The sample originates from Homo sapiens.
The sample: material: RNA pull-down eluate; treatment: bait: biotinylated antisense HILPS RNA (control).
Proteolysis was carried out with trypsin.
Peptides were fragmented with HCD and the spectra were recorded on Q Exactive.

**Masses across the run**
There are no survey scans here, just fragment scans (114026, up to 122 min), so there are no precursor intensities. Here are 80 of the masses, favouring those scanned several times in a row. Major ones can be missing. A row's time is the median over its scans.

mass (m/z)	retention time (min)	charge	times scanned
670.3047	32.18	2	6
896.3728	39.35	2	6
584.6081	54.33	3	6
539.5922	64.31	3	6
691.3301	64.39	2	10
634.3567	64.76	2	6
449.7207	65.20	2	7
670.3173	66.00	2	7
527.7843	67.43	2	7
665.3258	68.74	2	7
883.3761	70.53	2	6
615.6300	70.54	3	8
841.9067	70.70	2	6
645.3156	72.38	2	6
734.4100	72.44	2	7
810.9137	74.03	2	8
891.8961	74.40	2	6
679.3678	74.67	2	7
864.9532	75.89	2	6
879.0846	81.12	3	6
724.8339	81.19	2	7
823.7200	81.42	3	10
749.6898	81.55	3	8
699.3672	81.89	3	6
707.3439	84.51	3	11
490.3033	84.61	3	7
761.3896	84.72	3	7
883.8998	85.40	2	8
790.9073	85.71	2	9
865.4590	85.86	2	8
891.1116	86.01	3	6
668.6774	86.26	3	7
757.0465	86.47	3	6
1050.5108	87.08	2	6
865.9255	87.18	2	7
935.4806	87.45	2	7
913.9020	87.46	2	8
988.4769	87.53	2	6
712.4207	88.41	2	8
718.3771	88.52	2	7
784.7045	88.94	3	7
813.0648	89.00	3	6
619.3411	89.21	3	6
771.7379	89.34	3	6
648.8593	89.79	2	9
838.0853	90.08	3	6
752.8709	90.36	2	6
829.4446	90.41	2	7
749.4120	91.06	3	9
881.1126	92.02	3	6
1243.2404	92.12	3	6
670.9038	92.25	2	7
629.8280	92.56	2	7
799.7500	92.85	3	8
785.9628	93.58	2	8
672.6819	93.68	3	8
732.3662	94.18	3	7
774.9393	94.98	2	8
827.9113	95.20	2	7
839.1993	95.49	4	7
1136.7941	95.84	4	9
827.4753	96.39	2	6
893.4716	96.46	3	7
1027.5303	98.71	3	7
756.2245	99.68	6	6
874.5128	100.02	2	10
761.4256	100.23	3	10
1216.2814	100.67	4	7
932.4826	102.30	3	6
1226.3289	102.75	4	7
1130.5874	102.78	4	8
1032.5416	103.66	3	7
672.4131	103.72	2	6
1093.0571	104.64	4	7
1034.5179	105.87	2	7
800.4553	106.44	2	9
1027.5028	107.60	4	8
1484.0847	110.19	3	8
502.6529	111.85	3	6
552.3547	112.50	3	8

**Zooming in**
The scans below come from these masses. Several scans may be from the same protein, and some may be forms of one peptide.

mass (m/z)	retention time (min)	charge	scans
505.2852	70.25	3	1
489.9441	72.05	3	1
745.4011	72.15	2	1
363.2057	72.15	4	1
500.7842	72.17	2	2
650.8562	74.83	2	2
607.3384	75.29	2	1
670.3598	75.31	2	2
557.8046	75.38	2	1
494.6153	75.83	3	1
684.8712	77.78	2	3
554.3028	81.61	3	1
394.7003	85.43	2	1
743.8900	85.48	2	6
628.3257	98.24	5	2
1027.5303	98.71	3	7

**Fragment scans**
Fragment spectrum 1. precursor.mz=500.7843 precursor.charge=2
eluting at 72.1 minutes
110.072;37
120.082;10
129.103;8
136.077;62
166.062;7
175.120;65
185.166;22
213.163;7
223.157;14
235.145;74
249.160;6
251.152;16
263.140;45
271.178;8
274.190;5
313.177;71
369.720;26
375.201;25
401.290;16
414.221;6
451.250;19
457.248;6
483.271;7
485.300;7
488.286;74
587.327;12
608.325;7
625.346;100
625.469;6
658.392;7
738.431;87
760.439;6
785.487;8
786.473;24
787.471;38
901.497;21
Sequence: VYIHLAER [99%]
Matched peaks: {"110.072": "Imm-H", "136.077": "Imm-Y", "175.120": "y1", "223.157": "int(IH-CO)", "235.145": "a2", "251.152": "int(IH)", "263.140": "b2", "313.177": "y5 2+", "369.720": "y6 2+", "375.201": "y3", "451.250": "y7 2+", "488.286": "y4", "608.325": "y5-NH3", "625.346": "y5", "738.431": "y6", "901.497": "y7"}

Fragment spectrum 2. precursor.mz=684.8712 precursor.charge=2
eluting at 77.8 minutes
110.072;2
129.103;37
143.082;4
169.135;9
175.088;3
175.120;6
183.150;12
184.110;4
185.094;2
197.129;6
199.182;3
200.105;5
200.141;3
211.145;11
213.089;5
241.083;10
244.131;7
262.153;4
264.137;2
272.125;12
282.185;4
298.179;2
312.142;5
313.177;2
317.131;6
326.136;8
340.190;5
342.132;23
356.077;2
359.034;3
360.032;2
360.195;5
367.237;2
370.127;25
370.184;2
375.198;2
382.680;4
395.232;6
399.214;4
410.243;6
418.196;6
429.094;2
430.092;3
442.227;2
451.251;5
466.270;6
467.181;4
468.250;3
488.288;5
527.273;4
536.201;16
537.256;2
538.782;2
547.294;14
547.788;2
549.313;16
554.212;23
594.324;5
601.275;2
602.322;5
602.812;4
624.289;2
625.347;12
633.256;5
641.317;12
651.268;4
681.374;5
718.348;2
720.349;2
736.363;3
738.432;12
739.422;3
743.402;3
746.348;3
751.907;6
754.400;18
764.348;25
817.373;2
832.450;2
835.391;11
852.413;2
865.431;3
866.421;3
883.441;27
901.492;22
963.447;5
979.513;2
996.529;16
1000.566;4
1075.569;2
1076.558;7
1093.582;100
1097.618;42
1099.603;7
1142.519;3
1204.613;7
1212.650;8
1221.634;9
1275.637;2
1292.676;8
Compared with scan 1, the neutral mass is about 368.17 Da heavier. Shared peaks include that scan's y1, y3, y4, y5, y5 2+, y6, y7 and y7 2+.
Sequence: [Carbamidomethyl]-VDPVYIHLAER [75%] / VD[Carbamidomethyl]PVYIHLAER [10%] / something else [15%]
Matched peaks, taking the likeliest candidate: {"110.072": "Imm-H", "129.103": "a1", "175.120": "y1", "244.131": "a2", "272.125": "b2", "313.177": "y5 2+", "360.195": "int(PVY)", "375.198": "y3", "451.251": "y7 2+", "468.250": "b4", "488.288": "y4", "549.313": "y9 2+", "625.347": "y5", "738.432": "y6", "901.492": "y7", "1000.566": "y8", "1097.618": "y9", "1212.650": "y10"}

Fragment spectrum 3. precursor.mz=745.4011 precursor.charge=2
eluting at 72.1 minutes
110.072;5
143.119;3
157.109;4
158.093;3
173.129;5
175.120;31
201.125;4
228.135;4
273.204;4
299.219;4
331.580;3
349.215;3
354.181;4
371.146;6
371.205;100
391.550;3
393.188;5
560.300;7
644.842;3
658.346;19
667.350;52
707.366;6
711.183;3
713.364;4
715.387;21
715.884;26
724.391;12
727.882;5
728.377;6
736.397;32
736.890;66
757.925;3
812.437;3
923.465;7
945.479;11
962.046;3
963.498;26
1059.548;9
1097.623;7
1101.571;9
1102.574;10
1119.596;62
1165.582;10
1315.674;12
Sequence: RVDPVYIHLAER and a sodium ion in place of a proton (+21.982 Da), position not fixed by the fragments [40%] / something else [60%]
Matched peaks: {"110.072": "Imm-H", "157.109": "y1-H2O", "158.093": "y1-NH3", "175.120": "y1", "354.181": "b3-NH3", "371.205": "b3", "560.300": "y9 2+", "658.346": "b11 2+", "667.350": "y11 2+", "713.364": "b6-NH3", "736.397": "prec-H2O 2+", "736.890": "prec-NH3 2+", "923.465": "y7", "963.498": "b8-NH3", "1101.571": "y9-H2O", "1102.574": "y9-NH3", "1119.596": "y9", "1315.674": "b11"}

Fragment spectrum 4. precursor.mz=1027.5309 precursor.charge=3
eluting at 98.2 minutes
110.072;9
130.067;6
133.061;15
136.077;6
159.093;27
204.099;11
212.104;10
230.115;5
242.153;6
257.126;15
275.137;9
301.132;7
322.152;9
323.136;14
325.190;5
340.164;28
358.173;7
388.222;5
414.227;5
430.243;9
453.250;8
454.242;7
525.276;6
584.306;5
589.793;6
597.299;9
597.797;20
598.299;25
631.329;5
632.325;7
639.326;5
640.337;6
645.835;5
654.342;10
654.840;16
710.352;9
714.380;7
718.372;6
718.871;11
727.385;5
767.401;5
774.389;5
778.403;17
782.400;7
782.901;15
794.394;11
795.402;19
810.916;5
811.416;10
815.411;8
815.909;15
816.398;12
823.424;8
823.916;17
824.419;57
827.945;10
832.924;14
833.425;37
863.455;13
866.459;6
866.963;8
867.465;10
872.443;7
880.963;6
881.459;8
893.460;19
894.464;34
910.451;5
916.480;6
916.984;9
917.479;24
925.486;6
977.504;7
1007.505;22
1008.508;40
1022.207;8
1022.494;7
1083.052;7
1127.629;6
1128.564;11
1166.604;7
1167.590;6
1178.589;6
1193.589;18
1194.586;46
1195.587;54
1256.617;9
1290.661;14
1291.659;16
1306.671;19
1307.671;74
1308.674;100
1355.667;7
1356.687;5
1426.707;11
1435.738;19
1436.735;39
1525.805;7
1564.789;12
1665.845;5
Sequence: EREEFLIPIYHQVAVQFADLHDTPGR [90%]
Matched peaks: {"110.072": "Imm-H", "136.077": "Imm-Y", "430.243": "y4", "645.835": "b10 2+", "714.380": "b11 2+", "778.403": "b12 2+", "795.402": "y7", "827.945": "b13 2+", "863.455": "b14 2+", "910.451": "y8", "917.479": "b7", "977.504": "y17 2+", "1127.629": "b9", "1128.564": "y10", "1256.617": "y11", "1290.661": "b10", "1291.659": "b10 isotope", "1355.667": "y12", "1426.707": "y13", "1525.805": "y14"}

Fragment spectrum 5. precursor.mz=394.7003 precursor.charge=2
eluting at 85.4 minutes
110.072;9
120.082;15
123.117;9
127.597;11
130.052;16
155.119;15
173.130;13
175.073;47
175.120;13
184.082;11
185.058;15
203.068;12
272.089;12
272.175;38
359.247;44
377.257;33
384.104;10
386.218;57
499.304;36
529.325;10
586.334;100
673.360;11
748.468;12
Sequence: DSSINPR [99%]
Matched peaks: {"175.073": "a2", "175.120": "y1", "185.058": "b2-H2O", "203.068": "b2", "272.089": "b3-H2O", "272.175": "y2", "386.218": "y3", "499.304": "y4", "586.334": "y5"}

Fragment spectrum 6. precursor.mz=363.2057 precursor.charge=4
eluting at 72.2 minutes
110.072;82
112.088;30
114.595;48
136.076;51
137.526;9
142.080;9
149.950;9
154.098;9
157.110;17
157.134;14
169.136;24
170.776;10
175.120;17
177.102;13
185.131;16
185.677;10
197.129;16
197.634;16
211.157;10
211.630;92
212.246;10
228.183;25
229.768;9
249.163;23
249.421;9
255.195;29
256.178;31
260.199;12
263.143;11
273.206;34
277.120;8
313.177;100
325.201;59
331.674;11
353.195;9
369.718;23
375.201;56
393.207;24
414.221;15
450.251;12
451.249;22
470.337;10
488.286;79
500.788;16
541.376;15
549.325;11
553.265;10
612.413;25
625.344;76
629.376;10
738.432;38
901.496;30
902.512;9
Compared with scan 1, this peptide measures about 449.24 Da heavier. Shared peaks include scan 1's y3, y4, y5, y5 2+, y6, y6 2+, y7 and y7 2+.
Sequence: RVD[Dehydrated]PVYIHLAER [90%]
Matched peaks: {"110.072": "Imm-H", "112.088": "Imm-R-NH3", "136.076": "Imm-Y", "157.110": "y1-H2O", "157.134": "int(LA-CO)", "169.136": "int(PV-CO)", "175.120": "y1", "177.102": "b3 2+", "185.131": "int(LA)", "197.129": "int(PV)", "228.183": "a2", "256.178": "b2", "263.143": "int(VY)", "313.177": "y5 2+", "325.201": "a3", "353.195": "b3", "369.718": "y6 2+", "375.201": "y3", "450.251": "b4", "451.249": "y7 2+", "488.286": "y4", "500.788": "y8 2+", "625.344": "y5", "738.432": "y6", "901.496": "y7"}

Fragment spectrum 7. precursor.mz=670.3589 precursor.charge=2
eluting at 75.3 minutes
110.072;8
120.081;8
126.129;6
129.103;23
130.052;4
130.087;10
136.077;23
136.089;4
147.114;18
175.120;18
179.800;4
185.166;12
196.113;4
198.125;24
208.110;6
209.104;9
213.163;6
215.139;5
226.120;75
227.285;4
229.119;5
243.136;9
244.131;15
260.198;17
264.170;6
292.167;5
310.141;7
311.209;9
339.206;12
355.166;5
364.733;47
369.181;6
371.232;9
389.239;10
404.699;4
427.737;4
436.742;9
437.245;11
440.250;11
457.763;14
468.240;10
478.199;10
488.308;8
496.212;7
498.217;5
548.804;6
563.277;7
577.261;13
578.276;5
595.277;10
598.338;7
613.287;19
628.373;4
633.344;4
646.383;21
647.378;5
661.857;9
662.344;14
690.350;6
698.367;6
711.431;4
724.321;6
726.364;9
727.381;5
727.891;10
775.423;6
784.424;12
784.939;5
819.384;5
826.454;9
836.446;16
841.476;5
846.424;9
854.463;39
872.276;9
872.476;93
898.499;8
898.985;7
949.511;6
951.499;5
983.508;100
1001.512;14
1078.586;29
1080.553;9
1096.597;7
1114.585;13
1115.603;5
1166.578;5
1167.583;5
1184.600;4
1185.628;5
Sequence: GSVLE[Dehydrated]PEGTVEIK [40%] / GS[Dehydrated]VLEPEGTVEIK [30%] / something else [30%]
Matched peaks, taking the likeliest candidate: {"129.103": "y1-H2O", "130.087": "y1-NH3", "147.114": "y1", "185.166": "int(VL-CO)", "213.163": "int(VL)", "215.139": "int(EI-CO)", "226.120": "b3-H2O", "229.119": "int(VE)", "243.136": "int(EI)", "244.131": "b3", "260.198": "y2", "339.206": "b4-H2O", "371.232": "y3-H2O", "389.239": "y3", "427.737": "y8-H2O 2+", "436.742": "y8 2+", "440.250": "a5", "468.240": "b5", "488.308": "y4", "548.804": "y10 2+", "598.338": "y11 2+", "613.287": "int(PEGTVE)", "628.373": "y6-H2O", "633.344": "y12-NH3 2+", "646.383": "y6", "661.857": "prec-NH3 2+", "775.423": "y7", "854.463": "y8-H2O", "872.476": "y8", "983.508": "y9", "1078.586": "y10-H2O", "1096.597": "y10"}

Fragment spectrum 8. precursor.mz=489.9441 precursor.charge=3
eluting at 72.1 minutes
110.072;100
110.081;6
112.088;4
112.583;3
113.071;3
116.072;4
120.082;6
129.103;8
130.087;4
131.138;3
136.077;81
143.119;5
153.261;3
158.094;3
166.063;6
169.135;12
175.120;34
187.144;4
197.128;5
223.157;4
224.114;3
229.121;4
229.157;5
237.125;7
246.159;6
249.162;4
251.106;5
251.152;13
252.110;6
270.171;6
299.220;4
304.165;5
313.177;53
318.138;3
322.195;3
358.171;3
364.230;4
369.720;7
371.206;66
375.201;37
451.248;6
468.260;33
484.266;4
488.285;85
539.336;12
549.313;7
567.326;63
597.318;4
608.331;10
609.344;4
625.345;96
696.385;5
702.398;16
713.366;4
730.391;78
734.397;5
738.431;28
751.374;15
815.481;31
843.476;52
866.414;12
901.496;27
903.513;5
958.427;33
Against scan 6, the neutral mass is about 18.02 Da heavier. Shared peaks include scan 6's y3, y4, y5, y5 2+, y6, y6 2+, y7 and y7 2+. Shifted by that mass: that scan's b3 to 371.206, b4 to 468.260.
Sequence: RVDPVYIHLAER [99%]
Matched peaks: {"110.072": "Imm-H", "112.088": "Imm-R-NH3", "120.082": "b2-NH3 2+", "136.077": "Imm-Y", "158.094": "y1-NH3", "169.135": "int(PV-CO)", "175.120": "y1", "197.128": "int(PV)", "223.157": "int(IH-CO)", "251.152": "int(IH)", "304.165": "y2", "313.177": "y5 2+", "358.171": "y3-NH3", "369.720": "y6 2+", "371.206": "b3", "375.201": "y3", "451.248": "y7 2+", "468.260": "b4", "484.266": "prec-NH3 3+", "488.285": "y4", "539.336": "a5", "549.313": "y9 2+", "567.326": "b5", "625.345": "y5", "702.398": "a6", "713.366": "b6-NH3", "730.391": "b6", "738.431": "y6", "815.481": "a7", "843.476": "b7", "901.496": "y7"}

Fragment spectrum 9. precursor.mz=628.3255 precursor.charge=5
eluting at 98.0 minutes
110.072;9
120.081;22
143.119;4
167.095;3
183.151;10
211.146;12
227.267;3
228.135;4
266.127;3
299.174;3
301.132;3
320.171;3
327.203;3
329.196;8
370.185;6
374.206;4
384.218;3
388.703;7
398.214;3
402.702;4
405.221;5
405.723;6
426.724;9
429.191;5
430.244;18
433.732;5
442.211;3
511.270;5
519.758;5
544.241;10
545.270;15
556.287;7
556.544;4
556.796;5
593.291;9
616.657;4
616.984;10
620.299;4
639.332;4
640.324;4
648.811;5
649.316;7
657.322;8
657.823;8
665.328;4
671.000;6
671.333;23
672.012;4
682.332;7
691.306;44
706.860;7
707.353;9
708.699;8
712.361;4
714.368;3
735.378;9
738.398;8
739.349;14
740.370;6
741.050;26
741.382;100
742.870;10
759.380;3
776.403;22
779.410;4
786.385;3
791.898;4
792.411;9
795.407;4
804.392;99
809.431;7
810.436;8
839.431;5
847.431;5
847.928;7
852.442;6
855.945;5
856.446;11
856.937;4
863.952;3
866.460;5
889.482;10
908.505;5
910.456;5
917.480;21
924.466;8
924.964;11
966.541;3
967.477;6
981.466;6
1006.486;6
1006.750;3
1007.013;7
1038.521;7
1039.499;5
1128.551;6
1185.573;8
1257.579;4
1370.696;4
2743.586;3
Against scan 4, the neutral mass is about 57.02 Da heavier. The peaks in common include scan 4's b7, b11 2+ and y4. Shifted by that mass: scan 4's y8 to 967.477, y10 to 1185.573.
Sequence: EREEFLIPIYHQVAVQFADLH[Carbamidomethyl]DTPGR [75%] / something else [25%]
Matched peaks: {"110.072": "Imm-H", "120.081": "Imm-F", "183.151": "int(IP-CO)", "211.146": "int(IP)", "228.135": "int(QV)", "266.127": "int(HQ)", "299.174": "int(QVA)", "301.132": "int(YH)", "329.196": "y3", "370.185": "y6 2+", "402.702": "b6 2+", "426.724": "y7 2+", "429.191": "int(YHQ)", "430.244": "y4", "511.270": "int(PIYH)", "519.758": "y9 2+", "544.241": "b4", "545.270": "y5", "593.291": "y10 2+", "616.657": "y16 3+", "639.332": "int(PIYHQ)", "648.811": "y11-NH3 2+", "649.316": "y11-NH3 2+ isotope", "657.322": "y11 2+", "657.823": "y11 2+ isotope", "671.000": "y17 3+", "691.306": "b5", "706.860": "y12 2+", "708.699": "y18 3+", "714.368": "b11 2+", "738.398": "int(PIYHQV)", "739.349": "y6", "741.050": "y19 3+", "776.403": "a6", "786.385": "b6-H2O", "791.898": "y14 2+", "804.392": "b6", "847.431": "y15-NH3 2+", "847.928": "y15-NH3 2+ isotope", "852.442": "y7", "855.945": "y15 2+", "889.482": "a7", "917.480": "b7", "924.466": "y16 2+", "924.964": "y16 2+ isotope", "967.477": "y8", "1038.521": "y9", "1185.573": "y10"}

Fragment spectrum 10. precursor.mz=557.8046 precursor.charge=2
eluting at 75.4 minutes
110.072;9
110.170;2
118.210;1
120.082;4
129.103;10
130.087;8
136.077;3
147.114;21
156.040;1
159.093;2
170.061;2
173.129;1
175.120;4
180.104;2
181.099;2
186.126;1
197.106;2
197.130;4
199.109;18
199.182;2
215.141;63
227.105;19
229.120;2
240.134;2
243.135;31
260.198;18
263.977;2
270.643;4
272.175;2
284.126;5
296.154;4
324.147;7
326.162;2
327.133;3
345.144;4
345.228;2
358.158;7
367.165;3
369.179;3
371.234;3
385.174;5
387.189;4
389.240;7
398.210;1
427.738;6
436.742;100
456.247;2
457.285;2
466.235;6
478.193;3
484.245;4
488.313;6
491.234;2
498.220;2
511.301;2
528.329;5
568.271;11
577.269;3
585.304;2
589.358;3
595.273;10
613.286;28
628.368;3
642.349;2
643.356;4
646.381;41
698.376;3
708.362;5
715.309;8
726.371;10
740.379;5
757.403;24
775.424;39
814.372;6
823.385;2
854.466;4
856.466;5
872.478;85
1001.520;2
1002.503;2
Sequence: LEPEGTVEIK [99%]
Matched peaks: {"129.103": "y1-H2O", "130.087": "y1-NH3", "147.114": "y1", "199.109": "int(EP-CO)", "215.141": "a2", "227.105": "int(EP)", "229.120": "int(VE)", "243.135": "b2", "260.198": "y2", "284.126": "int(PEG)", "371.234": "y3-H2O", "385.174": "int(PEGT)", "387.189": "int(EGTV)", "389.240": "y3", "427.738": "y8-H2O 2+", "436.742": "y8 2+", "484.245": "int(PEGTV)", "488.313": "y4", "589.358": "y5", "613.286": "int(PEGTVE)", "628.368": "y6-H2O", "646.381": "y6", "698.376": "a7", "708.362": "b7-H2O", "726.371": "b7", "775.424": "y7", "854.466": "y8-H2O", "872.478": "y8", "1001.520": "y9"}

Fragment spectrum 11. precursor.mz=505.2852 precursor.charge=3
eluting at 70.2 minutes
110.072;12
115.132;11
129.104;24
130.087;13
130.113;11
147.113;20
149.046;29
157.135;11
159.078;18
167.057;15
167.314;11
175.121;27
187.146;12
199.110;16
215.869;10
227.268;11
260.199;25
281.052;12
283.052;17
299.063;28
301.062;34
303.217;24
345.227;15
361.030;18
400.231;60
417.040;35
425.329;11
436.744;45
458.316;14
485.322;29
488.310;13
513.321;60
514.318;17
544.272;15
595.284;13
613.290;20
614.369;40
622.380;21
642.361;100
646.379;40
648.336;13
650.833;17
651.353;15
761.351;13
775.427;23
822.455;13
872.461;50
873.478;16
Compared with scan 10, this peptide measures about 399.24 Da heavier. Shared peaks include that scan's y1, y2, y4, y6, y7, y8 and y8 2+. Shifted by that mass: scan 10's b2 to 642.361 (b6 here).
Sequence: RGSVLEPEGTVEIK [90%]
Matched peaks: {"129.104": "y1-H2O", "130.087": "y1-NH3", "147.113": "y1", "159.078": "int(GT)", "260.199": "y2", "400.231": "b4", "436.744": "y8 2+", "485.322": "a5", "488.310": "y4", "513.321": "b5", "613.290": "int(PEGTVE)", "614.369": "a6", "642.361": "b6", "646.379": "y6", "775.427": "y7", "872.461": "y8"}

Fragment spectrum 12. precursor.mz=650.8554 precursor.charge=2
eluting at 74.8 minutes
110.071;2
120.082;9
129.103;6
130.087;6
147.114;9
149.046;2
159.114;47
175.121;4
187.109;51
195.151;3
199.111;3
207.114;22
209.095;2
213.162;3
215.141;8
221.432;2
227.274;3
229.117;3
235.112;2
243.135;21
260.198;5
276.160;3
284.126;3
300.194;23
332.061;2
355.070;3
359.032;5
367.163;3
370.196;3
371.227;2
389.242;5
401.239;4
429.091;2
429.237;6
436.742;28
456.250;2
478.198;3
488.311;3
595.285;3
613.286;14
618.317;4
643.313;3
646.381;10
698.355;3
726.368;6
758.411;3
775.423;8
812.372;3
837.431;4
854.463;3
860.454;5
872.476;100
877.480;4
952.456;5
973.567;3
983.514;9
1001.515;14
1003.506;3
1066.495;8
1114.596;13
Relative to scan 10, this peptide measures about 186.10 Da heavier. Shared peaks include that scan's y2, y3, y4, y6, y7, y8, y8 2+ and y9. Shifted by that mass: scan 10's b2 to 429.237 (b4 here).
Sequence: SVLEPEGTVEIK [99%]
Matched peaks: {"129.103": "y1-H2O", "130.087": "y1-NH3", "147.114": "y1", "159.114": "a2", "187.109": "b2", "213.162": "int(VL)", "215.141": "int(LE-CO)", "229.117": "int(VE)", "243.135": "int(LE)", "260.198": "y2", "284.126": "int(PEG)", "300.194": "b3", "371.227": "y3-H2O", "389.242": "y3", "401.239": "a4", "429.237": "b4", "436.742": "y8 2+", "488.311": "y4", "613.286": "int(PEGTVE)", "646.381": "y6", "775.423": "y7", "854.463": "y8-H2O", "872.476": "y8", "983.514": "y9-H2O", "1001.515": "y9", "1114.596": "y10"}

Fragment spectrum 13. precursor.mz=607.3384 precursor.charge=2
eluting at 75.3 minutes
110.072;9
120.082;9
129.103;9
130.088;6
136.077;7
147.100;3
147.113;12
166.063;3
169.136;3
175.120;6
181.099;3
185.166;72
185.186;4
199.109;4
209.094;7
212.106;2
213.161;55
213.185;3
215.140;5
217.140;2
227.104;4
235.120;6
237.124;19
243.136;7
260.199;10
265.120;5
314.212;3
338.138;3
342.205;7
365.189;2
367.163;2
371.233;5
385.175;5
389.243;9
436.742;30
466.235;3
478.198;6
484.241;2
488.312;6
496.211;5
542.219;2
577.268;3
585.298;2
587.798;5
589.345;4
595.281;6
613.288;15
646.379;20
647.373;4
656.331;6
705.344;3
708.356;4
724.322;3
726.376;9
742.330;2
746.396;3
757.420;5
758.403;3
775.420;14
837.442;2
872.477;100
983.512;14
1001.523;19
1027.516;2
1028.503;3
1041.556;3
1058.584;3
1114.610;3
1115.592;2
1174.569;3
Against scan 12, this peptide measures about 87.03 Da lighter. Shared peaks include scan 12's y3, y4, y6, y7, y8, y8 2+, y9 and y10. Shifted by that mass: scan 12's b3 to 213.161 (b2 here), b4 to 342.205 (b3 here).
Sequence: VLEPEGTVEIK [99%]
Matched peaks: {"129.103": "y1-H2O", "130.088": "y1-NH3", "147.113": "y1", "185.166": "a2", "199.109": "int(EP-CO)", "209.094": "int(EP-H2O)", "213.161": "b2", "215.140": "int(LE-CO)", "227.104": "int(EP)", "243.136": "int(LE)", "260.199": "y2", "314.212": "a3", "342.205": "b3", "371.233": "y3-H2O", "385.175": "int(PEGT)", "389.243": "y3", "436.742": "y8 2+", "484.241": "int(PEGTV)", "488.312": "y4", "613.288": "int(PEGTVE)", "646.379": "y6", "708.356": "b7-H2O", "726.376": "b7", "757.420": "y7-H2O", "758.403": "y7-NH3", "775.420": "y7", "872.477": "y8", "983.512": "y9-H2O", "1001.523": "y9", "1114.610": "y10"}

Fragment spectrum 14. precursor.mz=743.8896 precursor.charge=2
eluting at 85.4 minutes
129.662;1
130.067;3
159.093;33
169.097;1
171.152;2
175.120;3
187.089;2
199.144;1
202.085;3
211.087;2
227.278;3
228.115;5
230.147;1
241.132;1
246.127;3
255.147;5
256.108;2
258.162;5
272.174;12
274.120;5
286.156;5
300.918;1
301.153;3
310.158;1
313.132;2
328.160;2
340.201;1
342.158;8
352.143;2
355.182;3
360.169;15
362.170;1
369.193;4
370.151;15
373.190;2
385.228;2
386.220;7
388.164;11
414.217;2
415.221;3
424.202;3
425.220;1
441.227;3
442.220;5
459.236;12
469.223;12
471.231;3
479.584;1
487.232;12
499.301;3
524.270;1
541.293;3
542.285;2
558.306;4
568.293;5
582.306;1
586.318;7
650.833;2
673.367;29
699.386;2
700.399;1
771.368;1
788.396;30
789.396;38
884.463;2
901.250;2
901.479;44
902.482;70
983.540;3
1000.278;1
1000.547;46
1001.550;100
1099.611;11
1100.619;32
Against scan 5, the neutral mass is about 698.38 Da heavier. Recurring here: scan 5's y1, y2, y3 and y4.
Sequence: GGSWVVIDSSINPR [99%]
Matched peaks: {"159.093": "Imm-W", "171.152": "int(VV-CO)", "175.120": "y1", "199.144": "int(VV)", "202.085": "b3", "246.127": "int(SW-CO)", "255.147": "y2-NH3", "256.108": "int(SW-H2O)", "258.162": "int(WV-CO)", "272.174": "y2", "274.120": "int(SW)", "286.156": "int(WV)", "360.169": "a4", "369.193": "y3-NH3", "370.151": "b4-H2O", "373.190": "int(SWV)", "385.228": "int(WVV)", "386.220": "y3", "388.164": "b4", "415.221": "int(VIDS)", "459.236": "a5", "469.223": "b5-H2O", "487.232": "b5", "499.301": "y4", "568.293": "b6-H2O", "673.367": "y6", "699.386": "b7", "771.368": "y7-NH3", "788.396": "y7", "901.479": "y8", "1000.547": "y9", "1099.611": "y10"}

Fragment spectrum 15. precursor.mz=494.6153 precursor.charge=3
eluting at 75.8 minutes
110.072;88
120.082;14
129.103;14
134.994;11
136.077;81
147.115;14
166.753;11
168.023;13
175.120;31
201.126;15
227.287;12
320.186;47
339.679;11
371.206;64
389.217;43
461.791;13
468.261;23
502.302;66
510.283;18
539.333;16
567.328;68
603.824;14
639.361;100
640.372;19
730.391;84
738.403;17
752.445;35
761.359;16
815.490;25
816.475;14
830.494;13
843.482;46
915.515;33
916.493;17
Against scan 8, this peptide measures about 14.01 Da heavier. Shared peaks include scan 8's b3, b4, b5, b6, b7 and y1. Moved by the same mass, divided by the ion's charge: scan 8's y3 to 389.217, y4 to 502.302, y5 to 639.361, y5 2+ to 320.186, y6 to 752.445.
Sequence: RVDPVYIHLAE[Methyl]R [90%]
Matched peaks: {"110.072": "Imm-H", "136.077": "Imm-Y", "175.120": "y1", "320.186": "y5 2+", "371.206": "b3", "389.217": "y3", "468.261": "b4", "502.302": "y4", "539.333": "a5", "567.328": "b5", "639.361": "y5", "730.391": "b6", "752.445": "y6", "843.482": "b7", "915.515": "y7"}

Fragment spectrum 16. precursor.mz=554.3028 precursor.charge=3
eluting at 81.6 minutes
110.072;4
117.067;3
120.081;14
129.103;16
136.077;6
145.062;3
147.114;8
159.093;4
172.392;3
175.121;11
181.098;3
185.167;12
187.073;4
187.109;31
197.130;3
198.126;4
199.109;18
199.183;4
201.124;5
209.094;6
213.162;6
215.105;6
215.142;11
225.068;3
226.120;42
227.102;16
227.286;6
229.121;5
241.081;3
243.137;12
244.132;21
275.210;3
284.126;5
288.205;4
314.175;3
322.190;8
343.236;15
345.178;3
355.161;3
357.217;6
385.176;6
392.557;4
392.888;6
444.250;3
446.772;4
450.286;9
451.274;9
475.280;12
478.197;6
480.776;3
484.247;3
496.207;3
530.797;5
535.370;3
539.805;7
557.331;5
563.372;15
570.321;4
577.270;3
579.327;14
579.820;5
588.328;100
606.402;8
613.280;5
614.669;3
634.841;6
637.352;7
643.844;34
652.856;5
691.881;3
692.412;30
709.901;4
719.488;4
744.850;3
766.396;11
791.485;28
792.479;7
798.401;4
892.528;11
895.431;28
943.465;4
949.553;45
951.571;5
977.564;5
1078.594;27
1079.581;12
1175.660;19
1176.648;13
Sequence: GSVLEPEGTVEIKFR [99%]
Matched peaks: {"117.067": "a2", "120.081": "Imm-F", "145.062": "b2", "175.121": "y1", "185.167": "int(VL-CO)", "187.073": "int(EG)", "187.109": "int(SV)", "201.124": "int(TV)", "213.162": "int(VL)", "215.142": "int(LE-CO)", "226.120": "b3-H2O", "229.121": "int(VE)", "243.137": "int(LE)", "244.132": "b3", "284.126": "int(PEG)", "322.190": "y2", "357.217": "b4", "385.176": "int(PEGT)", "446.772": "y7 2+", "450.286": "y3", "475.280": "y8 2+", "484.247": "int(PEGTV)", "530.797": "y9-H2O 2+", "539.805": "y9 2+", "563.372": "y4", "579.327": "y10-H2O 2+", "579.820": "y10-NH3 2+", "588.328": "y10 2+", "643.844": "y11-H2O 2+", "652.856": "y11 2+", "692.412": "y5", "791.485": "y6", "892.528": "y7", "949.553": "y8", "1078.594": "y9", "1175.660": "y10"}

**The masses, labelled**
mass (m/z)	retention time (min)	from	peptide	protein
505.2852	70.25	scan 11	RGSVLEPEGTVEIK	ACACA
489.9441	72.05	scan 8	RVDPVYIHLAER	ACACA
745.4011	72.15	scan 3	RVDPVYIHLAER and a sodium ion in place of a proton (+21.982 Da), position not fixed by the fragments (only a guess)	ACACA, if the peptide is right
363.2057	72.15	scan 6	RVD[Dehydrated]PVYIHLAER	ACACA
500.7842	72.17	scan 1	VYIHLAER	ACACA
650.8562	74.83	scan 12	SVLEPEGTVEIK	ACACA
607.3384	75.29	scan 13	VLEPEGTVEIK	ACACA (or a close relative)
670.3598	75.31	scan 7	GSVLE[Dehydrated]PEGTVEIK (only a guess)	ACACA, if the peptide is right
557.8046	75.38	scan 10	LEPEGTVEIK	ACACA (or a close relative)
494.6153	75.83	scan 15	RVDPVYIHLAE[Methyl]R	ACACA
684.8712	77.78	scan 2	[Carbamidomethyl]-VDPVYIHLAER (site uncertain)	ACACA
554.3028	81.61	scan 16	GSVLEPEGTVEIKFR	ACACA
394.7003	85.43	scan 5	DSSINPR	ACACA
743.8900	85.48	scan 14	GGSWVVIDSSINPR	ACACA
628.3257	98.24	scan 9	EREEFLIPIYHQVAVQFADLH[Carbamidomethyl]DTPGR (uncertain)	ACACA, if the peptide is right
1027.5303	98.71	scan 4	EREEFLIPIYHQVAVQFADLHDTPGR	ACACA

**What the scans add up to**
- Scans 1, 2, 4, 5, 6, 8, 10, 11, 12, 13, 14, 15 and 16: 11 peptides of Acetyl-CoA carboxylase 1 (ACACA, Q13085). These scans cover residues 2090-2103, 2114-2129, 2139-2150 and 2170-2195 of its 2346 residues. 2 of the peptides could also come from a close relative. Scans 3, 7 and 9 may belong here too.